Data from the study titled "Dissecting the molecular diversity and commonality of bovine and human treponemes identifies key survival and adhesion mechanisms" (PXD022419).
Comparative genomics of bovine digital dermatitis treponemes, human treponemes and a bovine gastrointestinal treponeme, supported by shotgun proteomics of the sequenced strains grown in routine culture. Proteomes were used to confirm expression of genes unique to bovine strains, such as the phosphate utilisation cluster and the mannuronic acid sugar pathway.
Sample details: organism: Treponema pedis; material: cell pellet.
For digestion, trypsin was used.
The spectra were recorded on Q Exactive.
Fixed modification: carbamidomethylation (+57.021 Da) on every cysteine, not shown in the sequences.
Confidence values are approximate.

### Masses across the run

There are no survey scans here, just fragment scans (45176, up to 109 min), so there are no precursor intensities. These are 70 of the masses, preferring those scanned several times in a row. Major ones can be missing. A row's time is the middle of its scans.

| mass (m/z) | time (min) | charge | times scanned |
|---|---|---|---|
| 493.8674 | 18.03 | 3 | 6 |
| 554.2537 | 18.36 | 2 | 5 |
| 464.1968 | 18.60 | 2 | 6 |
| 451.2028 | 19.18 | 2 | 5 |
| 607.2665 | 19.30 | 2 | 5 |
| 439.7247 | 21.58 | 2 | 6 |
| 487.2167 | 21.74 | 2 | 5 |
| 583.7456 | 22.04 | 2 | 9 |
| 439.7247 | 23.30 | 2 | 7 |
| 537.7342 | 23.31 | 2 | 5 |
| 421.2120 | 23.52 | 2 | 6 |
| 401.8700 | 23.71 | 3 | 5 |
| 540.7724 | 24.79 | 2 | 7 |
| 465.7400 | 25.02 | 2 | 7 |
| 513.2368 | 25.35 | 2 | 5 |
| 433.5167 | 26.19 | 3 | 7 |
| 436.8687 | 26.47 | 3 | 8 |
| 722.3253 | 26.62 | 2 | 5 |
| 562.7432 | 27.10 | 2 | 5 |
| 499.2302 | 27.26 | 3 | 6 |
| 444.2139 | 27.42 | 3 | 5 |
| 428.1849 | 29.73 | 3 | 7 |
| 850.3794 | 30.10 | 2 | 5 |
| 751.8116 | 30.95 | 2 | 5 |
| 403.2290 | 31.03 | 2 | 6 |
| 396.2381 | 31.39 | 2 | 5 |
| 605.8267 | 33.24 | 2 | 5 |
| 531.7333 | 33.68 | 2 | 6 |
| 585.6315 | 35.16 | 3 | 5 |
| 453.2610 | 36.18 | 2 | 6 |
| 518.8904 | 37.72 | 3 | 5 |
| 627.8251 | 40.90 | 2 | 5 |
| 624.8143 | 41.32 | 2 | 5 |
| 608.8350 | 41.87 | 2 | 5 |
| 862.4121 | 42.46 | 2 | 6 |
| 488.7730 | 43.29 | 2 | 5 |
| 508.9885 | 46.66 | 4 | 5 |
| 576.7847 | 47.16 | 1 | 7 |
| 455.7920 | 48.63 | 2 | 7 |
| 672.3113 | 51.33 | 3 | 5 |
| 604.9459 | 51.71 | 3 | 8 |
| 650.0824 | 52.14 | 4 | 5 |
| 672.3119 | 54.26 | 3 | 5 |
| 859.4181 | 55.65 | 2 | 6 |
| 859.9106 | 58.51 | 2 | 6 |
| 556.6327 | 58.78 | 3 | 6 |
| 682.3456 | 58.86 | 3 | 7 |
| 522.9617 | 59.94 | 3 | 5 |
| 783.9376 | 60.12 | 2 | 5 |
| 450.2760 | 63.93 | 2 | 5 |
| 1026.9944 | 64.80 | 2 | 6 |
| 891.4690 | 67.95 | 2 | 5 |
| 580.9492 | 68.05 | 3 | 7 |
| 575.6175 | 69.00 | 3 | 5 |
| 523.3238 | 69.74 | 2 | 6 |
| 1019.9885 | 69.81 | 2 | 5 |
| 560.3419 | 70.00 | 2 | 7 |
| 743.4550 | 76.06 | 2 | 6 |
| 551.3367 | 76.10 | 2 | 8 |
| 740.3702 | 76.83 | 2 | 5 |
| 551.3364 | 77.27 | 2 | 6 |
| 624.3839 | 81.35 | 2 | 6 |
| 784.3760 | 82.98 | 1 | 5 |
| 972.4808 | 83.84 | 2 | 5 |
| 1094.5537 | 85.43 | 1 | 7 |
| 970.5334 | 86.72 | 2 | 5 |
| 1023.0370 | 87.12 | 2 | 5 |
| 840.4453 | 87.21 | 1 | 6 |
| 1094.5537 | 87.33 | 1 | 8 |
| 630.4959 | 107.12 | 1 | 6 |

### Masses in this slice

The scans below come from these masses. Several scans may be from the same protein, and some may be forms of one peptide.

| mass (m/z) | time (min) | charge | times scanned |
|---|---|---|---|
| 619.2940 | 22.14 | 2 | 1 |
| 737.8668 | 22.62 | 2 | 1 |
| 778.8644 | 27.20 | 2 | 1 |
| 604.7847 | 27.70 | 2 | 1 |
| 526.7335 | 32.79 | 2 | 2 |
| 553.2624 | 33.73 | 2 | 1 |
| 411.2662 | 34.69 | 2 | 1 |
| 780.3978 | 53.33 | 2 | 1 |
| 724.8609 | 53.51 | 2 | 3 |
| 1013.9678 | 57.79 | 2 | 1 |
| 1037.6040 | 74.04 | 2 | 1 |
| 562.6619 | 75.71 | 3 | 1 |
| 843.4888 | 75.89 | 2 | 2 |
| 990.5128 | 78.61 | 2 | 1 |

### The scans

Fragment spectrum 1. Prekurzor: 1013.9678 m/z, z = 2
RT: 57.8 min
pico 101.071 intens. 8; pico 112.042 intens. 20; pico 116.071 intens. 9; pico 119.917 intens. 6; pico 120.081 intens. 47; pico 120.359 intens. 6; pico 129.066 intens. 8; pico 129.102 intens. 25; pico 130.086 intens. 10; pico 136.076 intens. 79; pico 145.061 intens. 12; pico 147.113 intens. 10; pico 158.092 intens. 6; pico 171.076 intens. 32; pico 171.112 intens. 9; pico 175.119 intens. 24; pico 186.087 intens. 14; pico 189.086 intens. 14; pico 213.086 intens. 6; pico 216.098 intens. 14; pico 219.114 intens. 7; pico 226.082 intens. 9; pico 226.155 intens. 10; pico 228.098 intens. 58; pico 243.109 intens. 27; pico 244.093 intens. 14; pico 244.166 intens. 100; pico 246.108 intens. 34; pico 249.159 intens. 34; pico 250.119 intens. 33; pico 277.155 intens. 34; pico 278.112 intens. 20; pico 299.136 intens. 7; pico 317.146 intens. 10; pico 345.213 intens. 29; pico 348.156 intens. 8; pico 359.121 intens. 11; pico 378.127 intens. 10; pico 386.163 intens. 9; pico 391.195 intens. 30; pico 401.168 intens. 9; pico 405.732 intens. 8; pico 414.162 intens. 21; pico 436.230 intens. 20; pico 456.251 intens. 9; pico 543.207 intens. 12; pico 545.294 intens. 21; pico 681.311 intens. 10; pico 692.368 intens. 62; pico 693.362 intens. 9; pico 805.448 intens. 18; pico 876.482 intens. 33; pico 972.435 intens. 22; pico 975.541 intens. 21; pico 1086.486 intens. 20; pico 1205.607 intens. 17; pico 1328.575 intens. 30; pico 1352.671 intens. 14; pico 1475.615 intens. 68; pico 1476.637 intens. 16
Best candidate: TSGANEDFDDVAIFAETPK (99%)
Peak assignments:
- 101.071: internal GA-CO
- 120.081: imm. F
- 129.066: internal GA
- 129.102: y1-H2O
- 130.086: y1-NH3
- 145.061: internal SG
- 147.113: y1
- 158.092: internal AN-CO
- 171.076: b2-H2O
- 171.112: internal VA
- 186.087: internal AN
- 189.086: b2
- 216.098: internal SGA
- 219.114: internal FA
- 226.082: internal NE-H2O
- 226.155: y2-H2O
- 228.098: b3-H2O
- 243.109: internal GAN
- 244.093: internal NE
- 244.166: y2
- 246.108: b3
- 299.136: b4-H2O
- 317.146: b4
- 345.213: y3
- 348.156: internal FAE
- 359.121: internal NED
- 378.127: internal DFD
- 401.168: internal DDVA
- 414.162: b5-NH3
- 456.251: y4-H2O
- 543.207: b6-NH3
- 545.294: y5
- 692.368: y6
- 805.448: y7
- 876.482: y8
- 975.541: y9
- 1205.607: y11
- 1352.671: y12
Probably co-isolated: LYNYFNQNYQNMFNR, charge 2, m/z 1014.96; its peaks: y1 175.119, b2 277.155, b3 391.195, y3 436.230, y5 681.311, y7 972.435, y8 1086.486, y10 1328.575

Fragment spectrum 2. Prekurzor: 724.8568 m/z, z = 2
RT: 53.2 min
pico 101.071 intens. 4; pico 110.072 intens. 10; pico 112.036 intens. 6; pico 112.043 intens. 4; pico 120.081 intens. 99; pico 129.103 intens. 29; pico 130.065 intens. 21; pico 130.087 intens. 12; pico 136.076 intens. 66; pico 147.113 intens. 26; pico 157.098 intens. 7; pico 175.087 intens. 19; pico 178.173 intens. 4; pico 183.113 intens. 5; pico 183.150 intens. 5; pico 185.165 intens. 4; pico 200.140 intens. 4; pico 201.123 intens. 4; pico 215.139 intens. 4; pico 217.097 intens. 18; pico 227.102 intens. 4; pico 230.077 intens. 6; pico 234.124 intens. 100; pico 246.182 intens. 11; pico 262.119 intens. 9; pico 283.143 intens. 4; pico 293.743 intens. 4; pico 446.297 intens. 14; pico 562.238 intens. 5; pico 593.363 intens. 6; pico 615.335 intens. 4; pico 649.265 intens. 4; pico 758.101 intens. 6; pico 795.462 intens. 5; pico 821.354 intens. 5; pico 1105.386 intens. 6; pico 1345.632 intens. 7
Best candidate: NFYNDTTFSLVK (99%)
Peak assignments:
- 120.081: imm. F
- 129.103: y1-H2O
- 130.087: y1-NH3
- 136.076: imm. Y
- 147.113: y1
- 183.113: internal SL-H2O
- 201.123: internal SL
- 230.077: internal ND
- 234.124: a2
- 246.182: y2
- 262.119: b2
- 446.297: y4
- 593.363: y5
- 795.462: y7

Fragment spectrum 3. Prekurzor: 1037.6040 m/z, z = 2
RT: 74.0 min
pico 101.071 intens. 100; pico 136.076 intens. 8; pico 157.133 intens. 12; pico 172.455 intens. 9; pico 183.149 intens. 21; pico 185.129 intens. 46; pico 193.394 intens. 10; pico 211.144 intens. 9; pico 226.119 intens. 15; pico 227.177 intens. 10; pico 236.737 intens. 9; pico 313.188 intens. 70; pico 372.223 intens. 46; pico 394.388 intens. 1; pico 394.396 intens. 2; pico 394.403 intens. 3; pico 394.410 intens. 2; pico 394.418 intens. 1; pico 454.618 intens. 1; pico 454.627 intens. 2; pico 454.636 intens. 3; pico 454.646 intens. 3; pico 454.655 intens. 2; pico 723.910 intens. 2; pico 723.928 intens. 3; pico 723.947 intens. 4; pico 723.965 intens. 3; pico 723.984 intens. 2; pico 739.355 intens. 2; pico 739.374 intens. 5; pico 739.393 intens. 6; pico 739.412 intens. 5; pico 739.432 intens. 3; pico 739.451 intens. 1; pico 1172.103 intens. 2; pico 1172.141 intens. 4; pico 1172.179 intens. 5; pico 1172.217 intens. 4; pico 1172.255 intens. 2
Best candidate: none found

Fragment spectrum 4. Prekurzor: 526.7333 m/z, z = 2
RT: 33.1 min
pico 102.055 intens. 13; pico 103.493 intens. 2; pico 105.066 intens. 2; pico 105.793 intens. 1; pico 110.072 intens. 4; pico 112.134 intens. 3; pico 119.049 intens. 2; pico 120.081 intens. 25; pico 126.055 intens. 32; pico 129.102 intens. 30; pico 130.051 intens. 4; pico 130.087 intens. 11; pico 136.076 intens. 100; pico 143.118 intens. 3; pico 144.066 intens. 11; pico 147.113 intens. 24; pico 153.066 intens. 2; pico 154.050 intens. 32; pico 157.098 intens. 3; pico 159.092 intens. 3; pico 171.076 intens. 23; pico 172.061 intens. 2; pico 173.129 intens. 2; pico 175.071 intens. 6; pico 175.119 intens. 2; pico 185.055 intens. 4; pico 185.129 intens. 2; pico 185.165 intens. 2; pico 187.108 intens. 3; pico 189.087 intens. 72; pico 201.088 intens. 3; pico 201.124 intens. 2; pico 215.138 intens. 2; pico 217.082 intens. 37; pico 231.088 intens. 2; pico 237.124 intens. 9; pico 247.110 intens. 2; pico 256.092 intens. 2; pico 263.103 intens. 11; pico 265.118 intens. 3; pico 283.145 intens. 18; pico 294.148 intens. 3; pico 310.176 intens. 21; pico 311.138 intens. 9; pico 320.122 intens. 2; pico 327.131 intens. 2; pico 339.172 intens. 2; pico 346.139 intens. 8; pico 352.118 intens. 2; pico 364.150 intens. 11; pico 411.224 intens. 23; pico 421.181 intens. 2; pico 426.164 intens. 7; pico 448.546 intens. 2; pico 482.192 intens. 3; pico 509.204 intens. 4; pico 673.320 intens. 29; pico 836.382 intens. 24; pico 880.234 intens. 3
Best candidate: SEYFDTYK (99%)
Peak assignments:
- 102.055: imm. E
- 120.081: imm. F
- 129.102: y1-H2O
- 130.087: y1-NH3
- 136.076: imm. Y
- 147.113: y1
- 189.087: a2
- 217.082: b2
- 237.124: internal TY-CO
- 247.110: internal TY-H2O
- 263.103: internal FD
- 265.118: internal TY
- 283.145: internal YF-CO
- 310.176: y2
- 311.138: internal YF
- 346.139: internal FDT-H2O
- 364.150: internal FDT
- 411.224: y3
- 426.164: internal YFD
- 509.204: b4-H2O
- 673.320: y5
- 836.382: y6

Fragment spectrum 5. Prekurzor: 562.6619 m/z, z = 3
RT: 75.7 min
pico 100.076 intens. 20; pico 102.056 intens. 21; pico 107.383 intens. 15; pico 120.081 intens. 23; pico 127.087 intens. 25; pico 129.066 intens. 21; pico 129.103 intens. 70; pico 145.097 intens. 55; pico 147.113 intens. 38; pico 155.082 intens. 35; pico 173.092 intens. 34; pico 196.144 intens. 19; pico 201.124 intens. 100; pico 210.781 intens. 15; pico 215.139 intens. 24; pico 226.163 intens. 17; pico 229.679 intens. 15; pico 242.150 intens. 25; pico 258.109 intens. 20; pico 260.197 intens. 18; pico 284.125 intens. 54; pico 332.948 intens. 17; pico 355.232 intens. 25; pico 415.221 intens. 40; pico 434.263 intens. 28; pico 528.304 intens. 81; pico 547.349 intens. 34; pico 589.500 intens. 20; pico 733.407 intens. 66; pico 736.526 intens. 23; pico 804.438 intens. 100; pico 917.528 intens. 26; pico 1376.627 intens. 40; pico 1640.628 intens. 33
Best candidate: ATEILLQIAGELSSIK (99%)
Peak assignments:
- 102.056: imm. E
- 129.066: internal AG
- 129.103: y1-H2O
- 145.097: a2
- 147.113: y1
- 155.082: b2-H2O
- 173.092: b2
- 201.124: internal LS
- 242.150: internal LQ
- 258.109: internal AGE
- 260.197: y2
- 284.125: b3-H2O
- 355.232: internal LLQ
- 415.221: b4
- 434.263: y4
- 528.304: b5
- 547.349: y5
- 733.407: y7
- 804.438: y8
- 917.528: y9

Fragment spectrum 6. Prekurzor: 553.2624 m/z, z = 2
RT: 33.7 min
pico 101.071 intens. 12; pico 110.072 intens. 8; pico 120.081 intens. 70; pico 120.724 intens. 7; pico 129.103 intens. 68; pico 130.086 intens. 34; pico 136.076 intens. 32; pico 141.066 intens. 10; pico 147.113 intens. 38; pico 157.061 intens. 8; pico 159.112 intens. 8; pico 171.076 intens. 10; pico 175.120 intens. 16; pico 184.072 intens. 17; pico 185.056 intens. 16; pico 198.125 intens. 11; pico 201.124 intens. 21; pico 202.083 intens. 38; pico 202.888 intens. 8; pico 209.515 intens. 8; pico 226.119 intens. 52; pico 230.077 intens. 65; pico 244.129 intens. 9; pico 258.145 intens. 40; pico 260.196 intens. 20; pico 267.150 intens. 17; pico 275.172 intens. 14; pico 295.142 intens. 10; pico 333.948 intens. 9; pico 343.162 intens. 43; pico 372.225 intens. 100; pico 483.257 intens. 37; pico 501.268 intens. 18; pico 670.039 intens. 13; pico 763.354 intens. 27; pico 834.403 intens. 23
Best candidate: NDLFDEPQK (99%)
Peak assignments:
- 101.071: imm. Q
- 120.081: imm. F
- 129.103: y1-H2O
- 130.086: y1-NH3
- 147.113: y1
- 198.125: internal PQ-CO
- 202.083: a2
- 226.119: internal PQ
- 230.077: b2
- 258.145: y2-NH3
- 275.172: y2
- 343.162: b3
- 372.225: y3
- 483.257: y4-H2O
- 501.268: y4

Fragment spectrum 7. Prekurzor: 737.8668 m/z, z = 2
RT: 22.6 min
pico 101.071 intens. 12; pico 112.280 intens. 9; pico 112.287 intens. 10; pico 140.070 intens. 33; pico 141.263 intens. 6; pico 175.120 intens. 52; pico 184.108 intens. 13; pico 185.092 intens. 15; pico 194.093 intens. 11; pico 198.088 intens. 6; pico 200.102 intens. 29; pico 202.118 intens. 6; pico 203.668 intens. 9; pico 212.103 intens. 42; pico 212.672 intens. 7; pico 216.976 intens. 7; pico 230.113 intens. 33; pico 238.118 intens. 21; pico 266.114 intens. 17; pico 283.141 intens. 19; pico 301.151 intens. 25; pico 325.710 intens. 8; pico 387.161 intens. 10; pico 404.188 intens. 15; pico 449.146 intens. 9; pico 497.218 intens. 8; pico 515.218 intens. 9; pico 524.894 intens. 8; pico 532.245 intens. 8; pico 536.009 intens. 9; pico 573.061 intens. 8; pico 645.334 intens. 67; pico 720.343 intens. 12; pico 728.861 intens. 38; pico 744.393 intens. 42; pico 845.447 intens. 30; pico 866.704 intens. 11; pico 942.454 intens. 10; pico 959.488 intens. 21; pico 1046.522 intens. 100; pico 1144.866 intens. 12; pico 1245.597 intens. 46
Best candidate: QTAQSNTVLQNDR (99%)
Peak assignments:
- 101.071: a1
- 175.120: y1
- 200.102: internal AQ
- 202.118: a2
- 212.103: b2-H2O
- 230.113: b2
- 283.141: b3-H2O
- 301.151: b3
- 387.161: y3-NH3
- 404.188: y3
- 515.218: y4-NH3
- 532.245: y4
- 645.334: y5
- 728.861: prec-H2O^2+
- 744.393: y6
- 845.447: y7
- 942.454: y8-NH3
- 959.488: y8
- 1046.522: y9

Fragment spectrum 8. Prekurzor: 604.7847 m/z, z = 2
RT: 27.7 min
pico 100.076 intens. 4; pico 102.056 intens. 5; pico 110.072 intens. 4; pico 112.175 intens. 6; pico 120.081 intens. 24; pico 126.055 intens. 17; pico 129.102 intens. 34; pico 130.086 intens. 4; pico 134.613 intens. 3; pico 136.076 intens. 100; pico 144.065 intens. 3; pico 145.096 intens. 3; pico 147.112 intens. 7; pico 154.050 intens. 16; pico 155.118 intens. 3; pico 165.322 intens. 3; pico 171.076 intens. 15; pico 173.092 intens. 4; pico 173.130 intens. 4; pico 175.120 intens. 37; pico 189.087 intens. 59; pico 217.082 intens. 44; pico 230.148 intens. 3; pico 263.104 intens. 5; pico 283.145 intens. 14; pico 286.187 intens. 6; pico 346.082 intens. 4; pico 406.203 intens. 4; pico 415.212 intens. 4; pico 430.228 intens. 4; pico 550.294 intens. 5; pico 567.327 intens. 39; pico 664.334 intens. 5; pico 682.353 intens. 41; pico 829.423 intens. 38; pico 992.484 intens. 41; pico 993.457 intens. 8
Relative to scan 4, this peptide measures about 156.10 Da heavier. Shared peaks include that scan's b2. Shifted by that mass: scan 4's y3 to 567.327 (y4 here), y5 to 829.423 (y6 here), y6 to 992.484 (y7 here).
Best candidate: SEYFDTYKR (99%)
Peak assignments:
- 102.056: imm. E
- 120.081: imm. F
- 136.076: imm. Y
- 175.120: y1
- 189.087: a2
- 217.082: b2
- 263.104: internal FD
- 286.187: y2-NH3
- 415.212: y6^2+
- 550.294: y4-NH3
- 567.327: y4
- 682.353: y5
- 829.423: y6
- 992.484: y7

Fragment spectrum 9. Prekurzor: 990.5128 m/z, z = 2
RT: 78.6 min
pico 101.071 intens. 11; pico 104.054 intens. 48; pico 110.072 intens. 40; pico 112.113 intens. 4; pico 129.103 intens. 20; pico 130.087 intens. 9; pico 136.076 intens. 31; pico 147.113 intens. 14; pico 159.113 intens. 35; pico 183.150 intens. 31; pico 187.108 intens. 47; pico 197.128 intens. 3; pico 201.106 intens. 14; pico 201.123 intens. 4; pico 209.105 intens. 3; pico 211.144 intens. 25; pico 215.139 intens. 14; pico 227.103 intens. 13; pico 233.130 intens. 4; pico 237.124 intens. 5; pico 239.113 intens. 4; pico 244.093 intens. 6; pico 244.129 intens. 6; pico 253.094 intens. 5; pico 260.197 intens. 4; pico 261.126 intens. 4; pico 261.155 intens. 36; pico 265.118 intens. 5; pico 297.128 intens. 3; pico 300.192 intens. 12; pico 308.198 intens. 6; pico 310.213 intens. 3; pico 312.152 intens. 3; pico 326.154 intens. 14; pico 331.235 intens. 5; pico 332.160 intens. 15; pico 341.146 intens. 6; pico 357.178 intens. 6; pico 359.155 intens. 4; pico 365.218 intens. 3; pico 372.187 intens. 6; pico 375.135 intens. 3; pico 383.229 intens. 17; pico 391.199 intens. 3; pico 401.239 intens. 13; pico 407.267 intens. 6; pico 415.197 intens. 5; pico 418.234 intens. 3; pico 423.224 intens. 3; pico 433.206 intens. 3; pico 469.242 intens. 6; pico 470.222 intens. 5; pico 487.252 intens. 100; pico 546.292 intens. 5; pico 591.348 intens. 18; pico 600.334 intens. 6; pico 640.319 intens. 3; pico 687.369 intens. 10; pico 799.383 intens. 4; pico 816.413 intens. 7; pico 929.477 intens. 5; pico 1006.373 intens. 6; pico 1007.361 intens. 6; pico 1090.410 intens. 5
Best candidate: SVLTYMDQLLESLPENK (90%)
Peak assignments:
- 101.071: imm. Q
- 104.054: imm. M
- 129.103: y1-H2O
- 130.087: y1-NH3
- 136.076: imm. Y
- 147.113: y1
- 159.113: a2
- 183.150: internal LP-CO
- 187.108: b2
- 197.128: internal LT-H2O
- 201.123: internal SL
- 211.144: internal LP
- 215.139: internal LT
- 227.103: internal PE
- 237.124: internal TY-CO
- 244.093: internal DQ
- 244.129: y2-NH3
- 261.155: y2
- 265.118: internal TY
- 300.192: b3
- 341.146: internal PEN
- 357.178: internal DQL
- 372.187: y3-H2O
- 375.135: internal MDQ
- 383.229: b4-H2O
- 401.239: b4
- 469.242: y4-H2O
- 470.222: y4-NH3
- 487.252: y4
- 546.292: b5-H2O
- 600.334: y5
- 687.369: y6
- 799.383: y7-NH3
- 816.413: y7

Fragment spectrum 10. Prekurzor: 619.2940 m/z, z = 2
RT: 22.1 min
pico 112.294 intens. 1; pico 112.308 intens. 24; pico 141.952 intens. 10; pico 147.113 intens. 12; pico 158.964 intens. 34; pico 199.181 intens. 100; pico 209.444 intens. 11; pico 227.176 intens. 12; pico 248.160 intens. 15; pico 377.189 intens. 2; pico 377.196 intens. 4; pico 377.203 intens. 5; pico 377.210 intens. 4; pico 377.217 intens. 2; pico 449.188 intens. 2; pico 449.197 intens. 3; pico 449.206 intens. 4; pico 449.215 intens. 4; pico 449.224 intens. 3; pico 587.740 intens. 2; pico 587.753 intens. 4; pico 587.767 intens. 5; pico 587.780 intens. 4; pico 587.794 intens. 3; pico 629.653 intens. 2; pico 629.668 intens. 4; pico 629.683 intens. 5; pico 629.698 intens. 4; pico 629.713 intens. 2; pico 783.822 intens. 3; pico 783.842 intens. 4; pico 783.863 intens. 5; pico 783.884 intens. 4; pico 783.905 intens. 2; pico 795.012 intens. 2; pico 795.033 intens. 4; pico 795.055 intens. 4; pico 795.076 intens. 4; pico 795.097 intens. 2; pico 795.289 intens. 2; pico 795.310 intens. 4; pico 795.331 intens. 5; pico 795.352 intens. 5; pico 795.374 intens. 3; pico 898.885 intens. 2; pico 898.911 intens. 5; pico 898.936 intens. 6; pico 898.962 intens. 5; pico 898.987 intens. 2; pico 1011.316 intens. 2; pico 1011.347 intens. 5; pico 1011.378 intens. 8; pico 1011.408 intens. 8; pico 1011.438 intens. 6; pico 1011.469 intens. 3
Best candidate: IITDTDDSETK (99%)
Peak assignments:
- 147.113: y1
- 199.181: a2
- 227.176: b2
- 248.160: y2
- 377.203: y3
- 795.331: y7
- 1011.408: y9

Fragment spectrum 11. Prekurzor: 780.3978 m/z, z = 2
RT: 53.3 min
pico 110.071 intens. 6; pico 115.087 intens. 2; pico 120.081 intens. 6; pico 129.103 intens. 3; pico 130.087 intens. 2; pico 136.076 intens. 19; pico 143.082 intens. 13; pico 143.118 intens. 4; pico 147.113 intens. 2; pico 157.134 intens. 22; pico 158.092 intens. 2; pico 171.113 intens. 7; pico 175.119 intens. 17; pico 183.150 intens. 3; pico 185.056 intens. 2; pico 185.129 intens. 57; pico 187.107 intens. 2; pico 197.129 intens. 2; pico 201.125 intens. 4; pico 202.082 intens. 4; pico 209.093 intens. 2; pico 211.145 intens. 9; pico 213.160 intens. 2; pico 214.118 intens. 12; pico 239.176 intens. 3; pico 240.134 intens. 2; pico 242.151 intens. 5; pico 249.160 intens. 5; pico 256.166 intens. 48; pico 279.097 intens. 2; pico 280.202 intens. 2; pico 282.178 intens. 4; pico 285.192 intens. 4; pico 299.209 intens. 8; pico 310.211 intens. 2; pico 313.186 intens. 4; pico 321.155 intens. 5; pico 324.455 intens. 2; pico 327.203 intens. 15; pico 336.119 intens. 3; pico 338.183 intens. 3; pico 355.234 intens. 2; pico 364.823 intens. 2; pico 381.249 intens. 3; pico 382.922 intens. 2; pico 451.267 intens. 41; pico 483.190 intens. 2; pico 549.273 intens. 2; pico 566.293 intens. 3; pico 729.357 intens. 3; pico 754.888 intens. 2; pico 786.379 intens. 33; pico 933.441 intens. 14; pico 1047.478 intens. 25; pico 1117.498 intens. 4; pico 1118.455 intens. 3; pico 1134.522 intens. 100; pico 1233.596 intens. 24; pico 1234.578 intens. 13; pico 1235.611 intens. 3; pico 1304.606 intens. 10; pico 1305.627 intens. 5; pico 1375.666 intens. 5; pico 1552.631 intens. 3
Best candidate: LAAAVSNFGYDLYR (99%)
Peak assignments:
- 115.087: internal AA-CO
- 120.081: imm. F
- 136.076: imm. Y
- 143.082: internal AA
- 143.118: internal AV-CO
- 157.134: a2
- 158.092: y1-NH3
- 171.113: internal AV
- 175.119: y1
- 185.129: b2
- 187.107: internal VS
- 202.082: internal SN
- 214.118: internal AAA
- 242.151: internal AAV
- 256.166: b3
- 279.097: internal YD
- 299.209: a4
- 313.186: internal AAAV
- 321.155: y2-NH3
- 327.203: b4
- 336.119: internal GYD
- 338.183: y2
- 451.267: y3
- 483.190: internal FGYD
- 566.293: y4
- 729.357: y5
- 786.379: y6
- 933.441: y7
- 1117.498: y9-NH3
- 1134.522: y9
- 1233.596: y10
- 1375.666: y12

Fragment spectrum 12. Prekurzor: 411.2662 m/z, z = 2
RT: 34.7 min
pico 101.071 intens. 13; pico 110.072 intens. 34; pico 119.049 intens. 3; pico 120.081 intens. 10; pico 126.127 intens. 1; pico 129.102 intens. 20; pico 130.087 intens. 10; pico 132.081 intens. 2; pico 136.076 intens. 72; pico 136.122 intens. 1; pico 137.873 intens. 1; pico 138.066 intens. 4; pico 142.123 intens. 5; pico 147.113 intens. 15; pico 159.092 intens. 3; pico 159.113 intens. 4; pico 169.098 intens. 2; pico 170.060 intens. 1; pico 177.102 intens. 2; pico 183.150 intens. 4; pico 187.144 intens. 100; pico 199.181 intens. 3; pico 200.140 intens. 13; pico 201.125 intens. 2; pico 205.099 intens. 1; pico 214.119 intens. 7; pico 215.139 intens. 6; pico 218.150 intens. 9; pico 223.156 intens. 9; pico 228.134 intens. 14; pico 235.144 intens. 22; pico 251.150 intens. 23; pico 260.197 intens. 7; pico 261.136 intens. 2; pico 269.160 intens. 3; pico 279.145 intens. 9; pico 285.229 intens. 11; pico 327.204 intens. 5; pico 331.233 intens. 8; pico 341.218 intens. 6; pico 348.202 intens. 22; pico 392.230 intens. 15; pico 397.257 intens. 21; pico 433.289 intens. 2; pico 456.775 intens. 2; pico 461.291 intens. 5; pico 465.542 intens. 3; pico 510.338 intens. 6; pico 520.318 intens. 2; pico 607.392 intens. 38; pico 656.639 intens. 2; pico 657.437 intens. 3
Best candidate: TLPIHLK (98%)
Peak assignments:
- 110.072: imm. H
- 129.102: y1-H2O
- 130.087: y1-NH3
- 147.113: y1
- 187.144: a2
- 215.139: b2
- 223.156: internal IH-CO
- 251.150: internal IH
- 260.197: y2
- 348.202: internal PIH
- 397.257: y3
- 461.291: internal LPIH
- 510.338: y4
- 607.392: y5

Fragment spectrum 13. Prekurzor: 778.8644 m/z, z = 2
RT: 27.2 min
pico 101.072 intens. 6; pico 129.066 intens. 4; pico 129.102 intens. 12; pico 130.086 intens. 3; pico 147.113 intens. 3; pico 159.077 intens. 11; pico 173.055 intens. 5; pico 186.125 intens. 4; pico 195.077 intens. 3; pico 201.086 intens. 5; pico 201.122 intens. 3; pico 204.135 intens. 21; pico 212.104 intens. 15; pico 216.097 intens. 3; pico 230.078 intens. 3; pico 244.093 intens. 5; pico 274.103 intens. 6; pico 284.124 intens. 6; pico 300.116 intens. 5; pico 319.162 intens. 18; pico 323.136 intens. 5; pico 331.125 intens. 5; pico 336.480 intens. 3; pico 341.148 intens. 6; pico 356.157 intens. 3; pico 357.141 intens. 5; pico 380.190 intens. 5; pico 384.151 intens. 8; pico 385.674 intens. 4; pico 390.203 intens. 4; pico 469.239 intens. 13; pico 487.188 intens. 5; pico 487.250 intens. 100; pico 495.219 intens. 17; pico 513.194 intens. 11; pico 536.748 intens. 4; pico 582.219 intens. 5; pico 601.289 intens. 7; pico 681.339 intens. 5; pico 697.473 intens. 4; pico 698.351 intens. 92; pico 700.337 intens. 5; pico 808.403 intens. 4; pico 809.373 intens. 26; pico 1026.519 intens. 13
Best candidate: TGDGAESLQPNPADGK (99%)
Peak assignments:
- 101.072: imm. Q
- 129.066: internal GA
- 129.102: y1-H2O
- 130.086: y1-NH3
- 147.113: y1
- 159.077: b2
- 173.055: internal GD
- 186.125: y2-H2O
- 201.086: internal AE
- 201.122: internal SL
- 204.135: y2
- 212.104: internal PN
- 230.078: internal GDG
- 244.093: internal DGA
- 274.103: b3
- 284.124: internal PAD
- 319.162: y3
- 331.125: b4
- 341.148: internal PADG
- 380.190: internal PNPA
- 384.151: b5-H2O
- 390.203: y4
- 469.239: y5-H2O
- 487.250: y5
- 495.219: internal PNPAD
- 513.194: b6-H2O
- 601.289: y6
- 698.351: y7
- 808.403: y8-H2O
- 809.373: y8-NH3
- 1026.519: y10

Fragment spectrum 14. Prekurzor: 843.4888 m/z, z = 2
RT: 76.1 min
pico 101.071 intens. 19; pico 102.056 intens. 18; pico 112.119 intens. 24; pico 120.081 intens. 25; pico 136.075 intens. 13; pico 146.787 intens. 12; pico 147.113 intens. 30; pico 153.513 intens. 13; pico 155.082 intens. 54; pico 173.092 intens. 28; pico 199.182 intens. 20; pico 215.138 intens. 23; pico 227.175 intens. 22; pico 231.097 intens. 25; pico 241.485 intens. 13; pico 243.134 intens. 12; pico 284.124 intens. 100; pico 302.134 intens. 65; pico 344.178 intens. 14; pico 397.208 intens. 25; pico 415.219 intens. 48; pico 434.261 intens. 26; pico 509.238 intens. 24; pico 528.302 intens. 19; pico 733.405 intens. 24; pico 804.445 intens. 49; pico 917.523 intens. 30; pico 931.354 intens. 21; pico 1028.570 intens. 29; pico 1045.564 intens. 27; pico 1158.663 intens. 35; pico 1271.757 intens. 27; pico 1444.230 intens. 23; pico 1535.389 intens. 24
The same neutral mass as scan 5, at another charge and at about the same time. Recurring here: that scan's b2, b4, b5, y1, y4, y7, y8 and y9.
Best candidate: ATEILLQIAGELSSIK (99%)
Peak assignments:
- 101.071: imm. Q
- 102.056: imm. E
- 147.113: y1
- 155.082: b2-H2O
- 173.092: b2
- 199.182: internal IL-CO
- 215.138: internal EI-CO
- 227.175: internal IL
- 231.097: internal TE
- 243.134: internal EI
- 284.124: b3-H2O
- 302.134: b3
- 397.208: b4-H2O
- 415.219: b4
- 434.261: y4
- 528.302: b5
- 733.405: y7
- 804.445: y8
- 917.523: y9
- 1028.570: y10-NH3
- 1158.663: y11
- 1271.757: y12

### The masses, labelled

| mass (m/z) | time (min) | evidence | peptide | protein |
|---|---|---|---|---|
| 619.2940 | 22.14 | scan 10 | IITDTDDSETK | Uncharacterized protein (S5ZP45) |
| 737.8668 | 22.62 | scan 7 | QTAQSNTVLQNDR | Uncharacterized protein (S5ZP45) |
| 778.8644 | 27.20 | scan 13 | TGDGAESLQPNPADGK | Uncharacterized protein (S5ZP45) |
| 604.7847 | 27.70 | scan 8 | SEYFDTYKR | Uncharacterized protein (S5ZP45) |
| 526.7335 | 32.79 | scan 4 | SEYFDTYK | Uncharacterized protein (S5ZP45) |
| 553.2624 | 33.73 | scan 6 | NDLFDEPQK | Uncharacterized protein (S5ZP45) |
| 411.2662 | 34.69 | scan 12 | TLPIHLK | Uncharacterized protein (S5ZP45) |
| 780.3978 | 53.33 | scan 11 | LAAAVSNFGYDLYR | SERPINF1 of Bos taurus, a contaminant |
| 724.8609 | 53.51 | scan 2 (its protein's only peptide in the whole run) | NFYNDTTFSLVK | IPT/TIG domain-containing protein (S5ZX91) (rests on one peptide) |
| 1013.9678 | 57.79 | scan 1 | TSGANEDFDDVAIFAETPK | Uncharacterized protein (S5ZP45) |
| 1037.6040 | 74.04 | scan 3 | unlabelled | - |
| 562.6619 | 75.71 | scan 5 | ATEILLQIAGELSSIK | Uncharacterized protein (S5ZP45) |
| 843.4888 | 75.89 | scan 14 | ATEILLQIAGELSSIK | Uncharacterized protein (S5ZP45) |
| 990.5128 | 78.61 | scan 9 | SVLTYMDQLLESLPENK | Uncharacterized protein (S5ZP45) |

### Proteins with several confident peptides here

- Scans 1, 4, 5, 6, 7, 8, 9, 10, 12, 13 and 14: 10 peptides of Uncharacterized protein (TPE_1918, S5ZP45, Treponema pedis). These scans cover residues 221-231, 293-311, 413-450, 728-750, 755-771 and 778-786 of its 794 residues.